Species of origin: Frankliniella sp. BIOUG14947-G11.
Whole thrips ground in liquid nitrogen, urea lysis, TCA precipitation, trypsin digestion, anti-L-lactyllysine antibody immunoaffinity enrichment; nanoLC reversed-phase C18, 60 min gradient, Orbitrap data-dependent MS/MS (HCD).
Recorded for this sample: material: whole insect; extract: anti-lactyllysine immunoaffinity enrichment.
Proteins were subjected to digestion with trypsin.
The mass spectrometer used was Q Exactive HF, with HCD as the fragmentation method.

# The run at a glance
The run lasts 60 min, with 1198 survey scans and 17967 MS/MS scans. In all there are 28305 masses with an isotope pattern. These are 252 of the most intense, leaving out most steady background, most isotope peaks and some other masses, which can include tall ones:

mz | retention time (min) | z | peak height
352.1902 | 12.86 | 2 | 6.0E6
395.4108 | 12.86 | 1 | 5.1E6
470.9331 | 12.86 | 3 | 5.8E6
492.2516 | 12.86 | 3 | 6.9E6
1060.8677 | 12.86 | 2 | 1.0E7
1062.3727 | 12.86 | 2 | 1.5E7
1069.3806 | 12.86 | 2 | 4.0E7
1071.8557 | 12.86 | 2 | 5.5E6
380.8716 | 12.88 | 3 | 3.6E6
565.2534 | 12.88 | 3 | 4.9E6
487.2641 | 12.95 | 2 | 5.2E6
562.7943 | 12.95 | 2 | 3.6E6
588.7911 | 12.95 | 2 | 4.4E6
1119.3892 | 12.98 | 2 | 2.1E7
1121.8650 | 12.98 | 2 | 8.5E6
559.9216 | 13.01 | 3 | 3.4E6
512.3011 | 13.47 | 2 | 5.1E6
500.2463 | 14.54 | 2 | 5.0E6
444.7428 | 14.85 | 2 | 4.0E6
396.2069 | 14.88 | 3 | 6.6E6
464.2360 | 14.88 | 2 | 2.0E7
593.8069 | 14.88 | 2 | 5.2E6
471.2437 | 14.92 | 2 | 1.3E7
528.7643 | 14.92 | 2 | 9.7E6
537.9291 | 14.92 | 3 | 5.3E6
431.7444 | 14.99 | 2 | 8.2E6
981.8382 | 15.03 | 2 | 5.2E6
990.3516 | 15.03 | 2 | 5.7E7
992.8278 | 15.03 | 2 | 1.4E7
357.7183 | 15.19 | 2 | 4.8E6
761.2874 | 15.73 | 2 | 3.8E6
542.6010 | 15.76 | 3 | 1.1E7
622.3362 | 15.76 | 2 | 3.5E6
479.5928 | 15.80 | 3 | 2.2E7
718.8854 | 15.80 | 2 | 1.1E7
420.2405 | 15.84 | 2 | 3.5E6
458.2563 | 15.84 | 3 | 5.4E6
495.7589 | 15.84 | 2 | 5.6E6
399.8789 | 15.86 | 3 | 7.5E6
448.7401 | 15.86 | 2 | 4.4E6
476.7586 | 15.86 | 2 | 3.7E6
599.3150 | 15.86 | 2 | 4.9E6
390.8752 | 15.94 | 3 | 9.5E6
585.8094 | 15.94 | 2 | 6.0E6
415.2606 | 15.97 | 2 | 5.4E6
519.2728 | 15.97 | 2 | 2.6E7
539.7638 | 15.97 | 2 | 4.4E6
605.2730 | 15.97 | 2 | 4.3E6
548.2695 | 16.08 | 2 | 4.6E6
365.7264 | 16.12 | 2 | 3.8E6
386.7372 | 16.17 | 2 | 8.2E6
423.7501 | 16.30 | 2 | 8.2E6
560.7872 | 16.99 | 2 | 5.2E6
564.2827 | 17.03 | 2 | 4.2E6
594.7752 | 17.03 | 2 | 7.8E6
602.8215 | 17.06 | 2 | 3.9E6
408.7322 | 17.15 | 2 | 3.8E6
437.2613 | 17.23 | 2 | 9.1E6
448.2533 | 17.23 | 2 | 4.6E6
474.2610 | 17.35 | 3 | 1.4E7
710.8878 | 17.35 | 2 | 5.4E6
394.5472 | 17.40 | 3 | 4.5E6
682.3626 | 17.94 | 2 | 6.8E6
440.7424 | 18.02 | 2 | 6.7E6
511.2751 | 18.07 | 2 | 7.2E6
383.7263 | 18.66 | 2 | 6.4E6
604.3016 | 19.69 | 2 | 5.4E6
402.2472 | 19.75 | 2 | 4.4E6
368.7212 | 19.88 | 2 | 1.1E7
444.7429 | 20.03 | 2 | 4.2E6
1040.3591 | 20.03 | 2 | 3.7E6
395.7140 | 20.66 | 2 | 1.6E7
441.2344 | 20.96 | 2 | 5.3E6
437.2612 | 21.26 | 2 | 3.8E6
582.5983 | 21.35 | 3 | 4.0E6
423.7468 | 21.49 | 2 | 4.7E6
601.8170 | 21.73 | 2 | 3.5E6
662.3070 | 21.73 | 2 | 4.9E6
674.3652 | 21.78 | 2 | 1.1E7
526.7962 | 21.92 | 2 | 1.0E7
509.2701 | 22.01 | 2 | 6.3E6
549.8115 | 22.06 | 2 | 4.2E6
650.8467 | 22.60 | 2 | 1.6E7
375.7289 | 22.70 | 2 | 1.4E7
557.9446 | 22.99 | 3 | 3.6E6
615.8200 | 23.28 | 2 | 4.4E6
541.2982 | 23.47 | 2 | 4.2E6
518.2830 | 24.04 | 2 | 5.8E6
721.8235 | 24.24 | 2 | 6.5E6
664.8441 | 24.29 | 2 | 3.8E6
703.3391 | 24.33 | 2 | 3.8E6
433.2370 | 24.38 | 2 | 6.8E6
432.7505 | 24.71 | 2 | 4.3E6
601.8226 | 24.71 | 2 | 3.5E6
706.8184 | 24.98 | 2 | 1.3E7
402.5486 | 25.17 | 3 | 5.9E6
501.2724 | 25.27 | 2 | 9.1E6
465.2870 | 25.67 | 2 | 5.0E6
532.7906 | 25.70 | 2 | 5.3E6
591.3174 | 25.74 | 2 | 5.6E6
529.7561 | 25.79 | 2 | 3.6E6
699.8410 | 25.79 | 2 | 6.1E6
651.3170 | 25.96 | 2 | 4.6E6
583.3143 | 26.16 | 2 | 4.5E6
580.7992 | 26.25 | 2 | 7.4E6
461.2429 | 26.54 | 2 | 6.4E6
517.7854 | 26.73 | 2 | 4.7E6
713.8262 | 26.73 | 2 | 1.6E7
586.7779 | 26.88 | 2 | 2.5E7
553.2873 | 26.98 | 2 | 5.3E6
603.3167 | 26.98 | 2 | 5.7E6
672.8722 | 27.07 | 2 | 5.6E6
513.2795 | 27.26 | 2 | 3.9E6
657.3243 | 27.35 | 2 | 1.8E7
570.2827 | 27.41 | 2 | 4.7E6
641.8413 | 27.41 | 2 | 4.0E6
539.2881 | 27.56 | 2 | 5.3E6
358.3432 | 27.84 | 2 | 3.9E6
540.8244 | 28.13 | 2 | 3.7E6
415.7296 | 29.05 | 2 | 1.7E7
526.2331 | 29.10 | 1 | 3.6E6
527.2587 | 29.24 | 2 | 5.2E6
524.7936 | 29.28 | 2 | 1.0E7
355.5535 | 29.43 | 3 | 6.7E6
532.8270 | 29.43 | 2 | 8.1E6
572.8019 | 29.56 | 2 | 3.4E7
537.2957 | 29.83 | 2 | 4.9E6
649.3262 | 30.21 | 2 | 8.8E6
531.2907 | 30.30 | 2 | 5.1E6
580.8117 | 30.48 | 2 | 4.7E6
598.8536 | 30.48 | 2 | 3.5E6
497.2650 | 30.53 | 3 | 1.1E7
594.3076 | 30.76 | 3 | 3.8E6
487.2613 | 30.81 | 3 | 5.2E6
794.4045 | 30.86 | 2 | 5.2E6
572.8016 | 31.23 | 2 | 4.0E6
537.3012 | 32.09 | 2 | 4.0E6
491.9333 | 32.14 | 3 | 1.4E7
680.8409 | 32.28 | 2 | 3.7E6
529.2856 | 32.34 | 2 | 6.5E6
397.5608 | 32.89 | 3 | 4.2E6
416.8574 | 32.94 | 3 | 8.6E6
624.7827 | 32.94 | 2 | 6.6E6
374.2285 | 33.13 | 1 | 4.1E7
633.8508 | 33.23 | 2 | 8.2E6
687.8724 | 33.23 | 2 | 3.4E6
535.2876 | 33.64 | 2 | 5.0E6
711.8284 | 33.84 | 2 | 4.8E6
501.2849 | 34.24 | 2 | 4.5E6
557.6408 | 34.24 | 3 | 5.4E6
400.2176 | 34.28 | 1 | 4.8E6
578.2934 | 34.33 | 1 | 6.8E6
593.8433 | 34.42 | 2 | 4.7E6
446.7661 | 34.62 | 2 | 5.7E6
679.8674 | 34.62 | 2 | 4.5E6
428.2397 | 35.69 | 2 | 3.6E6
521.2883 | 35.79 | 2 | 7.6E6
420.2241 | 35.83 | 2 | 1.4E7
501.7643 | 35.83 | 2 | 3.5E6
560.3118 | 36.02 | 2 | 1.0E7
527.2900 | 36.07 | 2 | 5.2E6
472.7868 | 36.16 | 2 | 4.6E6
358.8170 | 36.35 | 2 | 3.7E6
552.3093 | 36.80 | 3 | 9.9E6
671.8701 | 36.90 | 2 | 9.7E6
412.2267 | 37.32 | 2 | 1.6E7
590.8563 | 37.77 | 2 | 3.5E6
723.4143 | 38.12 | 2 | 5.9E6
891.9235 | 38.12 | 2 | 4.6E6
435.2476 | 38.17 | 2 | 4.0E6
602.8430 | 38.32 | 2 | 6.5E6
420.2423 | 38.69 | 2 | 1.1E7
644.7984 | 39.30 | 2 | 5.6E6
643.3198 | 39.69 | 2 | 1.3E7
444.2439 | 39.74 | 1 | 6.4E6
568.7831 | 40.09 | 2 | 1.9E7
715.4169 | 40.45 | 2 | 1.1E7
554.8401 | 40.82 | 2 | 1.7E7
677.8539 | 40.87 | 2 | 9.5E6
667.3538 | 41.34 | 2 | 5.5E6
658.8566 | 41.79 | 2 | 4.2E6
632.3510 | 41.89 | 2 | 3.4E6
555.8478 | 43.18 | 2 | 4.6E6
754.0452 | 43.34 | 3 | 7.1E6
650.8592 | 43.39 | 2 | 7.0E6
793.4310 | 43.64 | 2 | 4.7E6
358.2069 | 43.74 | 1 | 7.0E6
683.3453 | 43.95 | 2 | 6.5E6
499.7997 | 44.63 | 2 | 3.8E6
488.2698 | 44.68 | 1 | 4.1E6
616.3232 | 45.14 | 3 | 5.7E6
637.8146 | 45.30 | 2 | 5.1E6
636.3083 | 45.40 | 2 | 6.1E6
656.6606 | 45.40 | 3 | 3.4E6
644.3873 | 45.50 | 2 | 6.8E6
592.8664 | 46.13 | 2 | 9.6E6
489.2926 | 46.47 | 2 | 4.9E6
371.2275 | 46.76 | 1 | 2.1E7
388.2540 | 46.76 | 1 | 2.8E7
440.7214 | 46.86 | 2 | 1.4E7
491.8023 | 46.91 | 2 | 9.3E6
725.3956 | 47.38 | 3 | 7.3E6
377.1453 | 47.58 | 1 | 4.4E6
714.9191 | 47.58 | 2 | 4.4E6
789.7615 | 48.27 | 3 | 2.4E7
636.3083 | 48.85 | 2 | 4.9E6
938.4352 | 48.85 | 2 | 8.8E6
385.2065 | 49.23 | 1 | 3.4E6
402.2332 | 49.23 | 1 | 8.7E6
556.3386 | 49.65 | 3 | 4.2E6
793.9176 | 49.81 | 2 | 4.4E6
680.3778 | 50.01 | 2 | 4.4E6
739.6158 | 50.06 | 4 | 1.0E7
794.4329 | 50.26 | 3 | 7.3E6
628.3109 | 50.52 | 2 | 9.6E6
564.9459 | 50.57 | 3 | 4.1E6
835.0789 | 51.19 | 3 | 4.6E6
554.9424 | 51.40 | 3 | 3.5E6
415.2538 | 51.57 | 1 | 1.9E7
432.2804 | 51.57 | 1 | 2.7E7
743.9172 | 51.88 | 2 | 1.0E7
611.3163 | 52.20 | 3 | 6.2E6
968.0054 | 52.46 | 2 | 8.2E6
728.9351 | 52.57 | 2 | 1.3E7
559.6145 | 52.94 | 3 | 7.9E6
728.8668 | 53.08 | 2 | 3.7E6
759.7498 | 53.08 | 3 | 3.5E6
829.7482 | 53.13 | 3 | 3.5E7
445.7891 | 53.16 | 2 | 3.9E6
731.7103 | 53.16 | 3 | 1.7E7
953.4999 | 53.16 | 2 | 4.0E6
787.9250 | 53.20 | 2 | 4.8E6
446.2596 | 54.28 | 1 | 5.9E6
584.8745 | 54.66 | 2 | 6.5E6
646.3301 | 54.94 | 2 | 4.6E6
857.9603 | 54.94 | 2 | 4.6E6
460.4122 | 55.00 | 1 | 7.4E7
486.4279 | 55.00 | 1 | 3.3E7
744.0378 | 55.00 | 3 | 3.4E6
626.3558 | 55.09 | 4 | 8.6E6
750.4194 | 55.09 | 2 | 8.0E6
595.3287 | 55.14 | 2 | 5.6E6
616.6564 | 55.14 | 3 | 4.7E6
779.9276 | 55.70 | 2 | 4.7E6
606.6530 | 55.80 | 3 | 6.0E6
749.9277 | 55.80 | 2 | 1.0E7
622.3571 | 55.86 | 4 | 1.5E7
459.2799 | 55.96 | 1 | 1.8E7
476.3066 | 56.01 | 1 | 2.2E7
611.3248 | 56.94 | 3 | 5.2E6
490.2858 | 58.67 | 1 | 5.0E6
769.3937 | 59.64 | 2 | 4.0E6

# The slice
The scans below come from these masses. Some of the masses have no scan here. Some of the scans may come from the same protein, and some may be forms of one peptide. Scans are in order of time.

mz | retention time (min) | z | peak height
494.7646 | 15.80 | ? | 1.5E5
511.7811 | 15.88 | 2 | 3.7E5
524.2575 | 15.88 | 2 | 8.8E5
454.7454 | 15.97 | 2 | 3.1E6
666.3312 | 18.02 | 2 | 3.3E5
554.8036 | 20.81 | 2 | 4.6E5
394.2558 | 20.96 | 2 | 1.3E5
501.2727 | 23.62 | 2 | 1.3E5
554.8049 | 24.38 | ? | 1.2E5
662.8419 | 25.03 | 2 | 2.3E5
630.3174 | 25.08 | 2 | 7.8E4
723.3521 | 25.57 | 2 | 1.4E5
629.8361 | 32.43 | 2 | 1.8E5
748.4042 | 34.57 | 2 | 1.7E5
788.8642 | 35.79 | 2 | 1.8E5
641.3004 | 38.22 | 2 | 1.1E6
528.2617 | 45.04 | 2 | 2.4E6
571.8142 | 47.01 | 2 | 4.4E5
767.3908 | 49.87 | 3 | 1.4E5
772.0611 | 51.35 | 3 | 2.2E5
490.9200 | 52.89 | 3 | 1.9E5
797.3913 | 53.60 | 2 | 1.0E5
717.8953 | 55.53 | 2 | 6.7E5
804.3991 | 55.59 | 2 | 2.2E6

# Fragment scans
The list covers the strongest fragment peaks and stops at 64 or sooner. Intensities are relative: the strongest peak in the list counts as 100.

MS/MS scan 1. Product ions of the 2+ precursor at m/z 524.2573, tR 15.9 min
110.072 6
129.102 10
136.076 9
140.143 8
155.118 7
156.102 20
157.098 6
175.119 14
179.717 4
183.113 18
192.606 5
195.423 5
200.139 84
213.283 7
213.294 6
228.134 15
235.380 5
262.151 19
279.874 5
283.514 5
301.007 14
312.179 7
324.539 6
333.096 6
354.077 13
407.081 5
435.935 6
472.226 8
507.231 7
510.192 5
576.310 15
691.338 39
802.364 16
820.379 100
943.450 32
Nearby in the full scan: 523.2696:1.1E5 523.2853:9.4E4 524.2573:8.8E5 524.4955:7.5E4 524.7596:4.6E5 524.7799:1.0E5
Rank 1: NLEDNK(+72.02)SR, probability 90%
Protein: Enoyl-CoA delta isomerase 1, mitochondrial (LOC113211171, A0A6J1T3M9, Frankliniella occidentalis)
Peak identities:
110.072 6 ?
129.102 10 ?
136.076 9 ?
140.143 8 ?
155.118 7 ?
156.102 20 ?
157.098 6 ?
175.119 14 y1
179.717 4 ?
183.113 18 ?
192.606 5 ?
195.423 5 ?
200.139 84 a2
213.283 7 ?
213.294 6 ?
228.134 15 b2
235.380 5 ?
262.151 19 y2
279.874 5 ?
283.514 5 ?
301.007 14 ?
312.179 7 ?
324.539 6 ?
333.096 6 ?
354.077 13 ?
407.081 5 ?
435.935 6 ?
472.226 8 ?
507.231 7 ?
510.192 5 ?
576.310 15 y4
691.338 39 y5
802.364 16 y6-H2O
820.379 100 y6
943.450 32 ?

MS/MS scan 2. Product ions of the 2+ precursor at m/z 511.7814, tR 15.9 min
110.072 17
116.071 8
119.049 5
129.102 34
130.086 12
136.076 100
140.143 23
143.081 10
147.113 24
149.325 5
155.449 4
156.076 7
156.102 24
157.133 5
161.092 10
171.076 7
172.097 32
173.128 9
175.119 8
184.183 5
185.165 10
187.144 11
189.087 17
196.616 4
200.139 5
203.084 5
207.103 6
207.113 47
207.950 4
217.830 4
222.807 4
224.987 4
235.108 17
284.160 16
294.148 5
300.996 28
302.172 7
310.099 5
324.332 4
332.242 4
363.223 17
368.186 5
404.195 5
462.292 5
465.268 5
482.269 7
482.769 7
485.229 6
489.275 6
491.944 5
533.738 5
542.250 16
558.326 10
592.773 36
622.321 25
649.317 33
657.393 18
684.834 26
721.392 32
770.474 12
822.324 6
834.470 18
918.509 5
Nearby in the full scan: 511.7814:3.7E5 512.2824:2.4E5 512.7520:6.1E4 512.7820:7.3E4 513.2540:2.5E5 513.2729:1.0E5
Rank 1: STIVK(+72.02)QM(+15.99)K, probability 90%
Protein: Guanine nucleotide-binding protein G(O) subunit alpha (LOC113215994, A0A9C6U4J1, Frankliniella occidentalis)
Peak identities:
110.072 17 ?
116.071 8 ?
119.049 5 ?
129.102 34 y1-H2O
130.086 12 y1-NH3
136.076 100 ?
140.143 23 ?
143.081 10 ?
147.113 24 y1
149.325 5 ?
155.449 4 ?
156.076 7 ?
156.102 24 ?
157.133 5 ?
161.092 10 a2
171.076 7 b2-H2O
172.097 32 ?
173.128 9 ?
175.119 8 ?
184.183 5 ?
185.165 10 ?
187.144 11 ?
189.087 17 b2
196.616 4 ?
200.139 5 ?
203.084 5 ?
207.103 6 ?
207.113 47 ?
207.950 4 ?
217.830 4 ?
222.807 4 ?
224.987 4 ?
235.108 17 ?
284.160 16 b3-H2O
294.148 5 y2
300.996 28 ?
302.172 7 b3
310.099 5 ?
324.332 4 ?
332.242 4 ?
363.223 17 ?
368.186 5 ?
404.195 5 y3-H2O
462.292 5 ?
465.268 5 ?
482.269 7 ?
482.769 7 ?
485.229 6 ?
489.275 6 ?
491.944 5 ?
533.738 5 ?
542.250 16 ?
558.326 10 y4-CH4SO
592.773 36 ?
622.321 25 y4
649.317 33 ?
657.393 18 y5-CH4SO
684.834 26 ?
721.392 32 y5
770.474 12 y6-CH4SO
822.324 6 ?
834.470 18 y6
918.509 5 ?

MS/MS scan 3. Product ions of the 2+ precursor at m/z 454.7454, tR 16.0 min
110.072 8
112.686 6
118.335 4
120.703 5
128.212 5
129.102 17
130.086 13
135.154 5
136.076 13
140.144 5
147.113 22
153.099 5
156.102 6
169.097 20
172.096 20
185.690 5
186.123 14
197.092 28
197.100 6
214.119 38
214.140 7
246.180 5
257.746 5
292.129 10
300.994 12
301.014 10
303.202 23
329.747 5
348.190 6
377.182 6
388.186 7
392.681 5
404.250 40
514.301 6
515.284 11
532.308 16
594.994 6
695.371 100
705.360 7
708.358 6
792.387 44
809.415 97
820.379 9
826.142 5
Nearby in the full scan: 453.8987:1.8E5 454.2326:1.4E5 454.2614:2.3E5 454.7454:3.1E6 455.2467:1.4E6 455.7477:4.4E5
Rank 1: VNYQTGVK, probability 99%
Protein: Allergen Cr-PI-like (LOC113204018, A0A6J1S6G5, Frankliniella occidentalis)
Peak identities:
110.072 8 ?
112.686 6 ?
118.335 4 ?
120.703 5 ?
128.212 5 ?
129.102 17 y1-H2O
130.086 13 y1-NH3
135.154 5 ?
136.076 13 Y immonium
140.144 5 ?
147.113 22 y1
153.099 5 ?
156.102 6 ?
169.097 20 ?
172.096 20 ?
185.690 5 ?
186.123 14 a2
197.092 28 b2-NH3
197.100 6 ?
214.119 38 b2
214.140 7 ?
246.180 5 y2
257.746 5 ?
292.129 10 internal-YQ
300.994 12 ?
301.014 10 ?
303.202 23 y3
329.747 5 ?
348.190 6 y6²⁺
377.182 6 b3
388.186 7 ?
392.681 5 ?
404.250 40 y4
514.301 6 y5-H2O
515.284 11 y5-NH3
532.308 16 y5
594.994 6 ?
695.371 100 y6
705.360 7 ?
708.358 6 ?
792.387 44 y7-NH3
809.415 97 y7
820.379 9 ?
826.142 5 ?

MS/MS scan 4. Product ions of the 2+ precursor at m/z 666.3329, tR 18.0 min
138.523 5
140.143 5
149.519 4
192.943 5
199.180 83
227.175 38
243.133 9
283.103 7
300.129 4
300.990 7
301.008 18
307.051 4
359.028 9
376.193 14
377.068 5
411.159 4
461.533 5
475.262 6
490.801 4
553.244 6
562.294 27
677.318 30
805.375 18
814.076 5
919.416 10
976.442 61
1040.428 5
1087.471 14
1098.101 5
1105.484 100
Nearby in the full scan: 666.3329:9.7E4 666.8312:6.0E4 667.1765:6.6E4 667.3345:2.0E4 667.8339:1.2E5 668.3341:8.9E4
Rank 1: IIEGNQDSVNSR, probability 99%
Protein: Allergen Cr-PI-like (LOC113204018, A0A6J1S6G5, Frankliniella occidentalis)
Peak identities:
138.523 5 ?
140.143 5 ?
149.519 4 ?
192.943 5 ?
199.180 83 a2
227.175 38 b2
243.133 9 internal-IE
283.103 7 ?
300.129 4 internal-GNQ
300.990 7 ?
301.008 18 ?
307.051 4 ?
359.028 9 ?
376.193 14 y3
377.068 5 ?
411.159 4 ?
461.533 5 ?
475.262 6 y4
490.801 4 ?
553.244 6 y10²⁺
562.294 27 y5
677.318 30 y6
805.375 18 y7
814.076 5 ?
919.416 10 y8
976.442 61 y9
1040.428 5 ?
1087.471 14 y10-H2O
1098.101 5 ?
1105.484 100 y10

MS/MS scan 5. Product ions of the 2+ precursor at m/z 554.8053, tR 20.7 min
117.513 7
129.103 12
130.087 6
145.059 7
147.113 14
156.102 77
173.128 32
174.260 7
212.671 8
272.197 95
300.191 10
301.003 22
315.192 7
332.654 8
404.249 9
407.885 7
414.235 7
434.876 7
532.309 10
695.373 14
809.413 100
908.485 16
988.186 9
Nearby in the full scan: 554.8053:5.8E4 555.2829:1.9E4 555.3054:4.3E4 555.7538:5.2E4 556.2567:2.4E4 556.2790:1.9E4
Against scan 3, the neutral mass is about 200.12 Da heavier. The peaks in common include scan 3's y1, y4, y5, y6 and y7. Shifted by that mass: scan 3's b2 to 414.24 (b3 here).
Rank 1: K(+72.02)VNYQTGVK, probability 90%
Protein: Allergen Cr-PI-like (LOC113204018, A0A6J1S6G5, Frankliniella occidentalis)
Peak identities:
117.513 7 ?
129.103 12 y1-H2O
130.087 6 y1-NH3
145.059 7 ?
147.113 14 y1
156.102 77 ?
173.128 32 a1
174.260 7 ?
212.671 8 ?
272.197 95 a2
300.191 10 b2
301.003 22 ?
315.192 7 ?
332.654 8 ?
404.249 9 y4
407.885 7 ?
414.235 7 b3
434.876 7 ?
532.309 10 y5
695.373 14 y6
809.413 100 y7
908.485 16 y8
988.186 9 ?

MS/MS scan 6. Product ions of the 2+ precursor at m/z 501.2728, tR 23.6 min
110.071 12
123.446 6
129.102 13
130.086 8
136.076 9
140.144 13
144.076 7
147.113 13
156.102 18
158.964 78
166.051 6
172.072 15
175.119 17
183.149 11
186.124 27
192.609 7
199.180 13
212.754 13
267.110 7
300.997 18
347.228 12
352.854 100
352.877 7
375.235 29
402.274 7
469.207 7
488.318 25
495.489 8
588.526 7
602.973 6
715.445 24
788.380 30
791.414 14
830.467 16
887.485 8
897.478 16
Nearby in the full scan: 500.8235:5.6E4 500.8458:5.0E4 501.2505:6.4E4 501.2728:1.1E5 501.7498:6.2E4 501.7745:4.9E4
Rank 1: NGDNLIK(+72.02)R, probability 90%
Protein: Allergen Cr-PI-like (LOC113204018, A0A6J1S6G5, Frankliniella occidentalis)
Peak identities:
110.071 12 ?
123.446 6 ?
129.102 13 ?
130.086 8 ?
136.076 9 ?
140.144 13 ?
144.076 7 a2
147.113 13 ?
156.102 18 ?
158.964 78 ?
166.051 6 ?
172.072 15 b2
175.119 17 y1
183.149 11 ?
186.124 27 ?
192.609 7 ?
199.180 13 ?
212.754 13 ?
267.110 7 ?
300.997 18 ?
347.228 12 ?
352.854 100 ?
352.877 7 ?
375.235 29 y2
402.274 7 ?
469.207 7 ?
488.318 25 y3
495.489 8 ?
588.526 7 ?
602.973 6 ?
715.445 24 y5
788.380 30 ?
791.414 14 ?
830.467 16 y6
887.485 8 y7
897.478 16 ?

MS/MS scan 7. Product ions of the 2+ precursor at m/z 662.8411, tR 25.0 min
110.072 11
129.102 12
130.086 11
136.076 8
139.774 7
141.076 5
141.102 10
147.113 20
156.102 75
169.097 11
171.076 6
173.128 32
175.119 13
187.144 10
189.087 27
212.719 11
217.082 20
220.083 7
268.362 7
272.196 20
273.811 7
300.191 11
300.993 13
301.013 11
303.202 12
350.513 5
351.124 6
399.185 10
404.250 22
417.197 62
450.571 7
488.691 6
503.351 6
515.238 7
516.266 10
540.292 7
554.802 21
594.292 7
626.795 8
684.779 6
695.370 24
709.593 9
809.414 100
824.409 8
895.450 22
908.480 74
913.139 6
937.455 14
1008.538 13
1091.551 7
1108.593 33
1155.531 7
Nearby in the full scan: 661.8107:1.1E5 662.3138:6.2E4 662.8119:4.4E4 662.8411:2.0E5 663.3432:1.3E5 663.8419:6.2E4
Against scan 5, the neutral mass is about 216.07 Da heavier. The peaks in common include that scan's y1, y4, y6, y7 and y8. Shifted by that mass: that scan's b2 to 516.27 (b4 here).
Rank 1: SEK(+72.02)VNYQTGVK, probability 90%
Protein: Allergen Cr-PI-like (LOC113204018, A0A6J1S6G5, Frankliniella occidentalis)
Peak identities:
110.072 11 ?
129.102 12 y1-H2O
130.086 11 y1-NH3
136.076 8 Y immonium
139.774 7 ?
141.076 5 ?
141.102 10 ?
147.113 20 y1
156.102 75 ?
169.097 11 ?
171.076 6 ?
173.128 32 ?
175.119 13 ?
187.144 10 ?
189.087 27 a2
212.719 11 ?
217.082 20 b2
220.083 7 ?
268.362 7 ?
272.196 20 internal-K(+72.02)V-CO
273.811 7 ?
300.191 11 internal-K(+72.02)V
300.993 13 ?
301.013 11 ?
303.202 12 y3
350.513 5 ?
351.124 6 ?
399.185 10 b3-H2O
404.250 22 y4
417.197 62 b3
450.571 7 ?
488.691 6 ?
503.351 6 ?
515.238 7 ?
516.266 10 b4
540.292 7 ?
554.802 21 y9²⁺
594.292 7 ?
626.795 8 ?
684.779 6 ?
695.370 24 y6
709.593 9 ?
809.414 100 y7
824.409 8 ?
895.450 22 ?
908.480 74 y8
913.139 6 ?
937.455 14 ?
1008.538 13 ?
1091.551 7 ?
1108.593 33 y9
1155.531 7 ?

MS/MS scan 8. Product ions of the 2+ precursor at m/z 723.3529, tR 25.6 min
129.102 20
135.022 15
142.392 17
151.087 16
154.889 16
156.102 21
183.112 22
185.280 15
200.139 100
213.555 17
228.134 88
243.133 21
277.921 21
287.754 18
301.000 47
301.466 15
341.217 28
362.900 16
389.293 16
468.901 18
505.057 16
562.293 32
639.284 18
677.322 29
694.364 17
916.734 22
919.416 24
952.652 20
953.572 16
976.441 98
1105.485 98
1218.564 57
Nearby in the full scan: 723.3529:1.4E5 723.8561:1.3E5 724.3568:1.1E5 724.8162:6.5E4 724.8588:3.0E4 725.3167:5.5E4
Against scan 4, the neutral mass is about 114.04 Da heavier. Recurring here: scan 4's y5, y6, y8, y9 and y10. Moved by the same mass: scan 4's b2 to 341.22 (b3 here).
Rank 1: NIIEGNQDSVNSR, probability 99%
Protein: Allergen Cr-PI-like (LOC113204018, A0A6J1S6G5, Frankliniella occidentalis)
Peak identities:
129.102 20 ?
135.022 15 ?
142.392 17 ?
151.087 16 ?
154.889 16 ?
156.102 21 ?
183.112 22 ?
185.280 15 ?
200.139 100 a2
213.555 17 ?
228.134 88 b2
243.133 21 internal-IE
277.921 21 ?
287.754 18 ?
301.000 47 ?
301.466 15 ?
341.217 28 b3
362.900 16 ?
389.293 16 ?
468.901 18 ?
505.057 16 ?
562.293 32 y5
639.284 18 ?
677.322 29 y6
694.364 17 ?
916.734 22 ?
919.416 24 y8
952.652 20 ?
953.572 16 ?
976.441 98 y9
1105.485 98 y10
1218.564 57 y11

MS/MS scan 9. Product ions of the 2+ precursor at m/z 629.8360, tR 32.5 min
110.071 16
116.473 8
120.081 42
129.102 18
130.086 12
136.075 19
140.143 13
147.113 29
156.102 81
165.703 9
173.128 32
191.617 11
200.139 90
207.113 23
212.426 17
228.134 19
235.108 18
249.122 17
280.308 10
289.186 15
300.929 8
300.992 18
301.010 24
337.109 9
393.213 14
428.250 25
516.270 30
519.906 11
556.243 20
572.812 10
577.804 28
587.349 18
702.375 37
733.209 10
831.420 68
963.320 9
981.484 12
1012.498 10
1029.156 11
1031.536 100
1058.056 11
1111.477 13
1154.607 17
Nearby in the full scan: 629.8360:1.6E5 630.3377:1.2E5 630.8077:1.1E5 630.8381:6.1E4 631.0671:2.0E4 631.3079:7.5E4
Rank 1: NLK(+72.02)EDGIQAAK, probability 90%
Protein: Guanine nucleotide-binding protein G(O) subunit alpha (LOC113215994, A0A9C6U4J1, Frankliniella occidentalis)
Peak identities:
110.071 16 ?
116.473 8 ?
120.081 42 ?
129.102 18 y1-H2O
130.086 12 y1-NH3
136.075 19 ?
140.143 13 ?
147.113 29 y1
156.102 81 ?
165.703 9 ?
173.128 32 ?
191.617 11 ?
200.139 90 a2
207.113 23 ?
212.426 17 ?
228.134 19 b2
235.108 18 ?
249.122 17 ?
280.308 10 ?
289.186 15 y3
300.929 8 ?
300.992 18 ?
301.010 24 ?
337.109 9 ?
393.213 14 ?
428.250 25 b3
516.270 30 y9²⁺
519.906 11 ?
556.243 20 ?
572.812 10 y10²⁺
577.804 28 ?
587.349 18 y6
702.375 37 y7
733.209 10 ?
831.420 68 y8
963.320 9 ?
981.484 12 ?
1012.498 10 ?
1029.156 11 ?
1031.536 100 y9
1058.056 11 ?
1111.477 13 ?
1154.607 17 ?

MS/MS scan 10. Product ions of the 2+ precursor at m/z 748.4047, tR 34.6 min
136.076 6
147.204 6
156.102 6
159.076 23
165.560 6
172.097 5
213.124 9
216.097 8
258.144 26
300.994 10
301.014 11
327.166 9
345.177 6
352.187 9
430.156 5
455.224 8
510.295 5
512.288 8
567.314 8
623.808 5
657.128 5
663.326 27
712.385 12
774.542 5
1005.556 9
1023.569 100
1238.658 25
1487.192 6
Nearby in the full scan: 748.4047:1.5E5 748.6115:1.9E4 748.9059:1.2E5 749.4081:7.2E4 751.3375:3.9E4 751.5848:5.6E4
Rank 1: SAVSQPTITTYK(+72.02)K, probability 90%
Protein: Uncharacterized protein LOC113203846 (LOC113203846, A0A9C6X6C2, Frankliniella occidentalis)
Peak identities:
136.076 6 Y immonium
147.204 6 ?
156.102 6 ?
159.076 23 b2
165.560 6 ?
172.097 5 ?
213.124 9 ?
216.097 8 internal-SQ
258.144 26 b3
300.994 10 ?
301.014 11 ?
327.166 9 b4-H2O
345.177 6 b4
352.187 9 ?
430.156 5 ?
455.224 8 b5-H2O
510.295 5 y3
512.288 8 y8²⁺
567.314 8 y9-H2O²⁺
623.808 5 ?
657.128 5 ?
663.326 27 ?
712.385 12 y5
774.542 5 ?
1005.556 9 y8-H2O
1023.569 100 y8
1238.658 25 y10
1487.192 6 ?

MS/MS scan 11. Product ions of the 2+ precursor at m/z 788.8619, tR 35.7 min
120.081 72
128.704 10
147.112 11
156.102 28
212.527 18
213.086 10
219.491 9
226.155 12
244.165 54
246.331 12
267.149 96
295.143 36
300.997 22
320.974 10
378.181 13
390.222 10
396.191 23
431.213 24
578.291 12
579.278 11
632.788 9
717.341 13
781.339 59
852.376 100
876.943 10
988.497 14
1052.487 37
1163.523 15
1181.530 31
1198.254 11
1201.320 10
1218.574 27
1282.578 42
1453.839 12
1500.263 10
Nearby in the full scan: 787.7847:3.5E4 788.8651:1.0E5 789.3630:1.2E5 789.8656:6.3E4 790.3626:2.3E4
Rank 1: FFTEK(+72.02)ASDM(+15.99)STPK, probability 90%
Protein: E3 SUMO-protein ligase RanBP2 (LOC113211681, A0A6J1SYL2, Frankliniella occidentalis)
Peak identities:
120.081 72 F immonium
128.704 10 ?
147.112 11 y1
156.102 28 ?
212.527 18 ?
213.086 10 ?
219.491 9 ?
226.155 12 y2-H2O
244.165 54 y2
246.331 12 ?
267.149 96 a2
295.143 36 b2
300.997 22 ?
320.974 10 ?
378.181 13 b3-H2O
390.222 10 ?
396.191 23 b3
431.213 24 internal-TEK(+72.02)
578.291 12 ?
579.278 11 y5
632.788 9 y11-H2O²⁺
717.341 13 y7-CH4SO
781.339 59 y7
852.376 100 y8
876.943 10 ?
988.497 14 y9-CH4SO
1052.487 37 y9
1163.523 15 y10-H2O
1181.530 31 y10
1198.254 11 ?
1201.320 10 ?
1218.574 27 y11-CH4SO
1282.578 42 y11
1453.839 12 ?
1500.263 10 ?

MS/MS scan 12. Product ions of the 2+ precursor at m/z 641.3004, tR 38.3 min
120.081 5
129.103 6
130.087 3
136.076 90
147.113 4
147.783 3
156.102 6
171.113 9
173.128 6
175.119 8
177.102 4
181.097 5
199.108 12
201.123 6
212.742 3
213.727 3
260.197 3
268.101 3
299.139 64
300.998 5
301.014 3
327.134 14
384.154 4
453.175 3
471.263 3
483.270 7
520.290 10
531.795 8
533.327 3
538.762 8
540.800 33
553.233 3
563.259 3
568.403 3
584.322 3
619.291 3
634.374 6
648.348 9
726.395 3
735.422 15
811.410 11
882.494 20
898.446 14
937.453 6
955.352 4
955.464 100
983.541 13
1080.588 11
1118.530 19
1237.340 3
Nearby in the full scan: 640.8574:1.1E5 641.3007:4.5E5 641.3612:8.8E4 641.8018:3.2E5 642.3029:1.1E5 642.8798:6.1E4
Rank 1: YYGSYQTMIR, probability 99%
Protein: Allergen Cr-PI-like (LOC113204018, A0A6J1S6G5, Frankliniella occidentalis)
Peak identities:
120.081 5 ?
129.103 6 ?
130.087 3 ?
136.076 90 Y immonium
147.113 4 ?
147.783 3 ?
156.102 6 ?
171.113 9 ?
173.128 6 ?
175.119 8 y1
177.102 4 ?
181.097 5 ?
199.108 12 ?
201.123 6 ?
212.742 3 ?
213.727 3 ?
260.197 3 ?
268.101 3 ?
299.139 64 a2
300.998 5 ?
301.014 3 ?
327.134 14 b2
384.154 4 b3
453.175 3 b4-H2O
471.263 3 ?
483.270 7 ?
520.290 10 y4
531.795 8 ?
533.327 3 ?
538.762 8 ?
540.800 33 ?
553.233 3 ?
563.259 3 ?
568.403 3 ?
584.322 3 ?
619.291 3 ?
634.374 6 ?
648.348 9 y5
726.395 3 ?
735.422 15 ?
811.410 11 y6
882.494 20 ?
898.446 14 y7
937.453 6 y8-H2O
955.352 4 ?
955.464 100 y8
983.541 13 ?
1080.588 11 ?
1118.530 19 y9
1237.340 3 ?

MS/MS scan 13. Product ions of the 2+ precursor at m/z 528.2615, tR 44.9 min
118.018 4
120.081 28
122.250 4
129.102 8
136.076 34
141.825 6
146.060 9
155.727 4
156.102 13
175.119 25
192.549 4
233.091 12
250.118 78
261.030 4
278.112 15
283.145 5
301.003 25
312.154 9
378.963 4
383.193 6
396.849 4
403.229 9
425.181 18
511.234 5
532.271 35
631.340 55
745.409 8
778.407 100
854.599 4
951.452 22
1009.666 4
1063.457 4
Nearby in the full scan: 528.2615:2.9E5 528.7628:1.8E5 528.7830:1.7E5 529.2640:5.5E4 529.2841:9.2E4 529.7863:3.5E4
Rank 1: NYFVELDR, probability 99%
Protein: Allergen Cr-PI-like (LOC113204018, A0A6J1S6G5, Frankliniella occidentalis)
Peak identities:
118.018 4 ?
120.081 28 F immonium
122.250 4 ?
129.102 8 ?
136.076 34 Y immonium
141.825 6 ?
146.060 9 ?
155.727 4 ?
156.102 13 ?
175.119 25 y1
192.549 4 ?
233.091 12 ?
250.118 78 a2
261.030 4 ?
278.112 15 b2
283.145 5 ?
301.003 25 ?
312.154 9 ?
378.963 4 ?
383.193 6 ?
396.849 4 ?
403.229 9 y3
425.181 18 b3
511.234 5 ?
532.271 35 y4
631.340 55 y5
745.409 8 ?
778.407 100 y6
854.599 4 ?
951.452 22 ?
1009.666 4 ?
1063.457 4 ?

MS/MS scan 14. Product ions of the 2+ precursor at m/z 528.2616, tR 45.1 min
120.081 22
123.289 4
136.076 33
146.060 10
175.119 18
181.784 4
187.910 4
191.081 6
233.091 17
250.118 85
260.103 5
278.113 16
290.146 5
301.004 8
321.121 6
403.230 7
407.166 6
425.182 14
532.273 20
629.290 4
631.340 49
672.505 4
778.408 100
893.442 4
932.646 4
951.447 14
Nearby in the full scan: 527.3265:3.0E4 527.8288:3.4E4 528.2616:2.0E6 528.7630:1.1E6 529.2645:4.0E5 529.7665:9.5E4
Same precursor as scan 13 and at about the same time. Shared peaks include scan 13's b2, b3, y1, y3, y4, y5 and y6.
Rank 1: NYFVELDR, probability 99%
Protein: Allergen Cr-PI-like (LOC113204018, A0A6J1S6G5, Frankliniella occidentalis)
Peak identities:
120.081 22 F immonium
123.289 4 ?
136.076 33 Y immonium
146.060 10 ?
175.119 18 y1
181.784 4 ?
187.910 4 ?
191.081 6 ?
233.091 17 ?
250.118 85 a2
260.103 5 b2-H2O
278.113 16 b2
290.146 5 y2
301.004 8 ?
321.121 6 ?
403.230 7 y3
407.166 6 b3-H2O
425.182 14 b3
532.273 20 y4
629.290 4 ?
631.340 49 y5
672.505 4 ?
778.408 100 y6
893.442 4 ?
932.646 4 ?
951.447 14 ?

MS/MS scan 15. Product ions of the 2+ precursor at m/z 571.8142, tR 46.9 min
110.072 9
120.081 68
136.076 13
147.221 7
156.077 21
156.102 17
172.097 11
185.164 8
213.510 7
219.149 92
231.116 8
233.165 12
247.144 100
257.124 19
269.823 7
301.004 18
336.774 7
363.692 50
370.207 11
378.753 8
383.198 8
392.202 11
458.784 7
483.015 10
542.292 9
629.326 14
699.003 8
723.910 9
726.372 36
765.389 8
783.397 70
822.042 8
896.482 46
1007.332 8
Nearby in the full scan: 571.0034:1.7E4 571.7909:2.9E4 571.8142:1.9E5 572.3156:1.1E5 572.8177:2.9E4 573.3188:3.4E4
Rank 1: VFLGPSTALTH, probability 99%
Protein: Allergen Cr-PI-like (LOC113204018, A0A6J1S6G5, Frankliniella occidentalis)
Peak identities:
110.072 9 H immonium
120.081 68 F immonium
136.076 13 ?
147.221 7 ?
156.077 21 y1
156.102 17 ?
172.097 11 ?
185.164 8 ?
213.510 7 ?
219.149 92 a2
231.116 8 ?
233.165 12 ?
247.144 100 b2
257.124 19 y2
269.823 7 ?
301.004 18 ?
336.774 7 ?
363.692 50 y7²⁺
370.207 11 y3
378.753 8 ?
383.198 8 y8-H2O²⁺
392.202 11 y8²⁺
458.784 7 ?
483.015 10 ?
542.292 9 y5
629.326 14 y6
699.003 8 ?
723.910 9 ?
726.372 36 y7
765.389 8 y8-H2O
783.397 70 y8
822.042 8 ?
896.482 46 y9
1007.332 8 ?

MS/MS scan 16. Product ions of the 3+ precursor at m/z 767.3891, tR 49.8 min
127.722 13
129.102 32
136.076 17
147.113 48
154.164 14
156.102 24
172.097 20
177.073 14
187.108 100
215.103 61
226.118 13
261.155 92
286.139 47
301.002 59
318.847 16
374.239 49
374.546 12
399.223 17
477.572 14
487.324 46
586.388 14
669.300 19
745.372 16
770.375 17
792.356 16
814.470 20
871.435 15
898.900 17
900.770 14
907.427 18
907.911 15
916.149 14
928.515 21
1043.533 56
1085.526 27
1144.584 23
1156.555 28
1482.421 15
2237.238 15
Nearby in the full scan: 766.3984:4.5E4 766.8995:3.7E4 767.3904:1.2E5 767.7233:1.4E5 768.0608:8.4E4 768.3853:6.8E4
Rank 1: DVAIFHK(+58.01)DTATDNNNVLINK, probability 70%
Protein: Allergen Cr-PI-like (LOC113204018, A0A6J1S6G5, Frankliniella occidentalis), if the peptide is right
Peak identities:
127.722 13 ?
129.102 32 y1-H2O
136.076 17 ?
147.113 48 y1
154.164 14 ?
156.102 24 ?
172.097 20 ?
177.073 14 ?
187.108 100 a2
215.103 61 b2
226.118 13 ?
261.155 92 y2
286.139 47 b3
301.002 59 ?
318.847 16 ?
374.239 49 y3
374.546 12 ?
399.223 17 b4
477.572 14 ?
487.324 46 y4
586.388 14 y5
669.300 19 ?
745.372 16 ?
770.375 17 ?
792.356 16 b14-NH3²⁺
814.470 20 y7
871.435 15 ?
898.900 17 b16-NH3²⁺
900.770 14 ?
907.427 18 b16²⁺
907.911 15 ?
916.149 14 ?
928.515 21 y8
1043.533 56 y9
1085.526 27 b9
1144.584 23 y10
1156.555 28 b10
1482.421 15 ?
2237.238 15 ?

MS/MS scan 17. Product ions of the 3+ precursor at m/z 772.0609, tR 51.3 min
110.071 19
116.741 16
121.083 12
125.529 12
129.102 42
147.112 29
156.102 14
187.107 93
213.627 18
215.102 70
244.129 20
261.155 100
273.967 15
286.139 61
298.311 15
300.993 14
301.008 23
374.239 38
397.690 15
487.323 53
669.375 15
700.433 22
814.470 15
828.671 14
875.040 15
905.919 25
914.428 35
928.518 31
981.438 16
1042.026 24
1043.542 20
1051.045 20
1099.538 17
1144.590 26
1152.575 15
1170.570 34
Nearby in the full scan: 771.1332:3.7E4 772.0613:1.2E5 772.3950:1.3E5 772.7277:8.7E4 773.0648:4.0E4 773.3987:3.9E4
Rank 1: DVAIFHK(+72.02)DTATDNNNVLINK, probability 85%
Protein: Allergen Cr-PI-like (LOC113204018, A0A6J1S6G5, Frankliniella occidentalis)
Peak identities:
110.071 19 H immonium
116.741 16 ?
121.083 12 ?
125.529 12 ?
129.102 42 y1-H2O
147.112 29 y1
156.102 14 ?
187.107 93 a2
213.627 18 ?
215.102 70 b2
244.129 20 y2-NH3
261.155 100 y2
273.967 15 ?
286.139 61 b3
298.311 15 ?
300.993 14 ?
301.008 23 ?
374.239 38 y3
397.690 15 ?
487.323 53 y4
669.375 15 ?
700.433 22 y6
814.470 15 y7
828.671 14 ?
875.040 15 ?
905.919 25 b16-NH3²⁺
914.428 35 b16²⁺
928.518 31 y8
981.438 16 ?
1042.026 24 y18-NH3²⁺
1043.542 20 y9
1051.045 20 ?
1099.538 17 b9
1144.590 26 y10
1152.575 15 b10-H2O
1170.570 34 b10

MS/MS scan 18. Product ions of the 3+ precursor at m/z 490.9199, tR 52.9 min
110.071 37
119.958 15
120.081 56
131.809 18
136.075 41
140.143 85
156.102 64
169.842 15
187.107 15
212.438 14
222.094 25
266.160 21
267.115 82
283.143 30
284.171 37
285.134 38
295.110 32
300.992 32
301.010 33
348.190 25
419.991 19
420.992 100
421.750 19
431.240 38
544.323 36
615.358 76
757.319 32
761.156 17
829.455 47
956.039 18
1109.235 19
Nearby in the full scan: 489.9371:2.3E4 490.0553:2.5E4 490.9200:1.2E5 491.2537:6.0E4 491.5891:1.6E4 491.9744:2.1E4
Rank 1: MYFK(+72.02)DVAIFHK, probability 90%
Protein: Allergen Cr-PI-like (LOC113204018, A0A6J1S6G5, Frankliniella occidentalis)
Peak identities:
110.071 37 H immonium
119.958 15 ?
120.081 56 F immonium
131.809 18 ?
136.075 41 Y immonium
140.143 85 ?
156.102 64 ?
169.842 15 ?
187.107 15 ?
212.438 14 ?
222.094 25 ?
266.160 21 y2-H2O
267.115 82 a2
283.143 30 ?
284.171 37 y2
285.134 38 internal-FH
295.110 32 b2
300.992 32 ?
301.010 33 ?
348.190 25 internal-FK(+72.02)
419.991 19 ?
420.992 100 ?
421.750 19 ?
431.240 38 y3
544.323 36 y4
615.358 76 y5
757.319 32 b5
761.156 17 ?
829.455 47 y7
956.039 18 ?
1109.235 19 ?

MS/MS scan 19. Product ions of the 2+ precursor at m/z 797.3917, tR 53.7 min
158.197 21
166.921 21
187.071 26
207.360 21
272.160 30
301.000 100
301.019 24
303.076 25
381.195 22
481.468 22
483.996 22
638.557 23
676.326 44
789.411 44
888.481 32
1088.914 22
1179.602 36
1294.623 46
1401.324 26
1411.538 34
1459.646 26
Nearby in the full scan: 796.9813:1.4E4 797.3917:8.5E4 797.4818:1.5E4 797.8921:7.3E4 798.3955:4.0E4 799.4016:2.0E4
Rank 1: DAIDSGFVLGK(+58.01)DGNK, probability 35%
Protein: Allergen Cr-PI-like (LOC113204018, A0A6J1S6G5, Frankliniella occidentalis), if the peptide is right
Peak identities:
158.197 21 ?
166.921 21 ?
187.071 26 b2
207.360 21 ?
272.160 30 a3
301.000 100 ?
301.019 24 ?
303.076 25 ?
381.195 22 ?
481.468 22 ?
483.996 22 ?
638.557 23 ?
676.326 44 y6
789.411 44 y7
888.481 32 y8
1088.914 22 ?
1179.602 36 y11
1294.623 46 y12
1401.324 26 ?
1411.538 34 ?
1459.646 26 ?

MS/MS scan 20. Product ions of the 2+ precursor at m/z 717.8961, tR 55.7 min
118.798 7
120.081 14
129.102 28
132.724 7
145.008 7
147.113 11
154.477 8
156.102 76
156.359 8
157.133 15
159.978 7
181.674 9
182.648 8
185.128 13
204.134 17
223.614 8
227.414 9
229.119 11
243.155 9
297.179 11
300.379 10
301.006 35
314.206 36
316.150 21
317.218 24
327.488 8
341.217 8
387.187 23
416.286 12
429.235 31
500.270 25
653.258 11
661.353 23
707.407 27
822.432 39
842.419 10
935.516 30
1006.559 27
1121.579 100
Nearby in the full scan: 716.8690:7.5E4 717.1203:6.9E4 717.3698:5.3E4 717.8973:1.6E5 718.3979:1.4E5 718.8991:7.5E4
Rank 1: IK(+72.02)DAIDSGFVLGK, probability 75%
Protein: Allergen Cr-PI-like (LOC113204018, A0A6J1S6G5, Frankliniella occidentalis), if the peptide is right
Peak identities:
118.798 7 ?
120.081 14 F immonium
129.102 28 y1-H2O
132.724 7 ?
145.008 7 ?
147.113 11 y1
154.477 8 ?
156.102 76 ?
156.359 8 ?
157.133 15 internal-AI-CO
159.978 7 ?
181.674 9 ?
182.648 8 ?
185.128 13 internal-AI
204.134 17 y2
223.614 8 ?
227.414 9 ?
229.119 11 internal-ID
243.155 9 ?
297.179 11 b2-NH3
300.379 10 ?
301.006 35 ?
314.206 36 b2
316.150 21 internal-K(+72.02)D
317.218 24 y3
327.488 8 ?
341.217 8 ?
387.187 23 internal-K(+72.02)DA
416.286 12 y4
429.235 31 b3
500.270 25 b4
653.258 11 ?
661.353 23 y12²⁺
707.407 27 y7
822.432 39 y8
842.419 10 ?
935.516 30 y9
1006.559 27 y10
1121.579 100 y11

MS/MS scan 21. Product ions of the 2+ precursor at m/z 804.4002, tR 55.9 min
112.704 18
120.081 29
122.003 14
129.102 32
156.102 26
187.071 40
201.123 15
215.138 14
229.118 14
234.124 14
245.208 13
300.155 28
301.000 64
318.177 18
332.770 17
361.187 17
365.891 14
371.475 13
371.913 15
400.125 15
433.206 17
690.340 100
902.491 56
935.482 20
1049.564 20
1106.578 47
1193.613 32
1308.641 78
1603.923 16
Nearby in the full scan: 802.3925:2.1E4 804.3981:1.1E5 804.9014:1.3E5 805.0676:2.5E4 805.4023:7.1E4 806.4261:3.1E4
Rank 1: DAIDSGFVLGK(+72.02)DGNK, probability 75%
Protein: Allergen Cr-PI-like (LOC113204018, A0A6J1S6G5, Frankliniella occidentalis), if the peptide is right
Peak identities:
112.704 18 ?
120.081 29 F immonium
122.003 14 ?
129.102 32 y1-H2O
156.102 26 ?
187.071 40 b2
201.123 15 internal-ID-CO
215.138 14 ?
229.118 14 internal-ID
234.124 14 ?
245.208 13 ?
300.155 28 b3
301.000 64 ?
318.177 18 y3
332.770 17 ?
361.187 17 ?
365.891 14 ?
371.475 13 ?
371.913 15 ?
400.125 15 ?
433.206 17 y4
690.340 100 y6
902.491 56 y8
935.482 20 ?
1049.564 20 y9
1106.578 47 y10
1193.613 32 y11
1308.641 78 y12
1603.923 16 ?

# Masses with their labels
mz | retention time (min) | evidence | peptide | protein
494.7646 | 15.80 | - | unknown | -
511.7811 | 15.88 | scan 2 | STIVK(+72.02)QM(+15.99)K | Guanine nucleotide-binding protein G(O) subunit alpha (A0A9C6U4J1)
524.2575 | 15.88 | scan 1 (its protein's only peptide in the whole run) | NLEDNK(+72.02)SR | Enoyl-CoA delta isomerase 1, mitochondrial (A0A6J1T3M9) (rests on one peptide)
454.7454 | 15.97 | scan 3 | VNYQTGVK | Allergen Cr-PI-like (A0A6J1S6G5)
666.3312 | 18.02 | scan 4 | IIEGNQDSVNSR | Allergen Cr-PI-like (A0A6J1S6G5)
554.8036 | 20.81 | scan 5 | K(+72.02)VNYQTGVK | Allergen Cr-PI-like (A0A6J1S6G5)
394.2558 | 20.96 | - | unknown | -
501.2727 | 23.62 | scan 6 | NGDNLIK(+72.02)R | Allergen Cr-PI-like (A0A6J1S6G5)
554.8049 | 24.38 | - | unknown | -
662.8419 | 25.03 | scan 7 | SEK(+72.02)VNYQTGVK | Allergen Cr-PI-like (A0A6J1S6G5)
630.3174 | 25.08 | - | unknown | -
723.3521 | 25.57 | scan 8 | NIIEGNQDSVNSR | Allergen Cr-PI-like (A0A6J1S6G5)
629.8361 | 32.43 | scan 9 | NLK(+72.02)EDGIQAAK | Guanine nucleotide-binding protein G(O) subunit alpha (A0A9C6U4J1)
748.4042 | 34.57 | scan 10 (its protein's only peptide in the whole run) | SAVSQPTITTYK(+72.02)K | Uncharacterized protein LOC113203846 (A0A9C6X6C2) (rests on one peptide)
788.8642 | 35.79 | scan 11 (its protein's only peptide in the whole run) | FFTEK(+72.02)ASDM(+15.99)STPK | E3 SUMO-protein ligase RanBP2 (A0A6J1SYL2) (rests on one peptide)
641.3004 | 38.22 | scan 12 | YYGSYQTMIR | Allergen Cr-PI-like (A0A6J1S6G5)
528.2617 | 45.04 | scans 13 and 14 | NYFVELDR | Allergen Cr-PI-like (A0A6J1S6G5)
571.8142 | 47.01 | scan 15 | VFLGPSTALTH | Allergen Cr-PI-like (A0A6J1S6G5)
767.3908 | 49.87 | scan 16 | DVAIFHK(+58.01)DTATDNNNVLINK (uncertain) | Allergen Cr-PI-like (A0A6J1S6G5), if the peptide is right
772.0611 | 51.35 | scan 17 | DVAIFHK(+72.02)DTATDNNNVLINK | Allergen Cr-PI-like (A0A6J1S6G5)
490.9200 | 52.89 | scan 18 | MYFK(+72.02)DVAIFHK | Allergen Cr-PI-like (A0A6J1S6G5)
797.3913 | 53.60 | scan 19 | DAIDSGFVLGK(+58.01)DGNK (only a guess) | Allergen Cr-PI-like (A0A6J1S6G5), if the peptide is right
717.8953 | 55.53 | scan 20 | IK(+72.02)DAIDSGFVLGK (uncertain) | Allergen Cr-PI-like (A0A6J1S6G5), if the peptide is right
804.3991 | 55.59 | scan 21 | DAIDSGFVLGK(+72.02)DGNK (uncertain) | Allergen Cr-PI-like (A0A6J1S6G5), if the peptide is right

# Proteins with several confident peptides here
- Scans 2 and 9: 2 peptides of Guanine nucleotide-binding protein G(O) subunit alpha (LOC113215994, A0A9C6U4J1, Frankliniella occidentalis). These scans cover residues 22-32 and 47-54 of its 354 residues.
- Scans 3, 4, 5, 6, 7, 8, 12, 13, 14, 15, 17 and 18: 11 peptides of Allergen Cr-PI-like (LOC113204018, A0A6J1S6G5, Frankliniella occidentalis). These scans cover residues 359-381, 512-522, 547-554, 561-568, 644-654 and 690-713 of its 752 residues. Scans 16, 19, 20 and 21 may belong here too.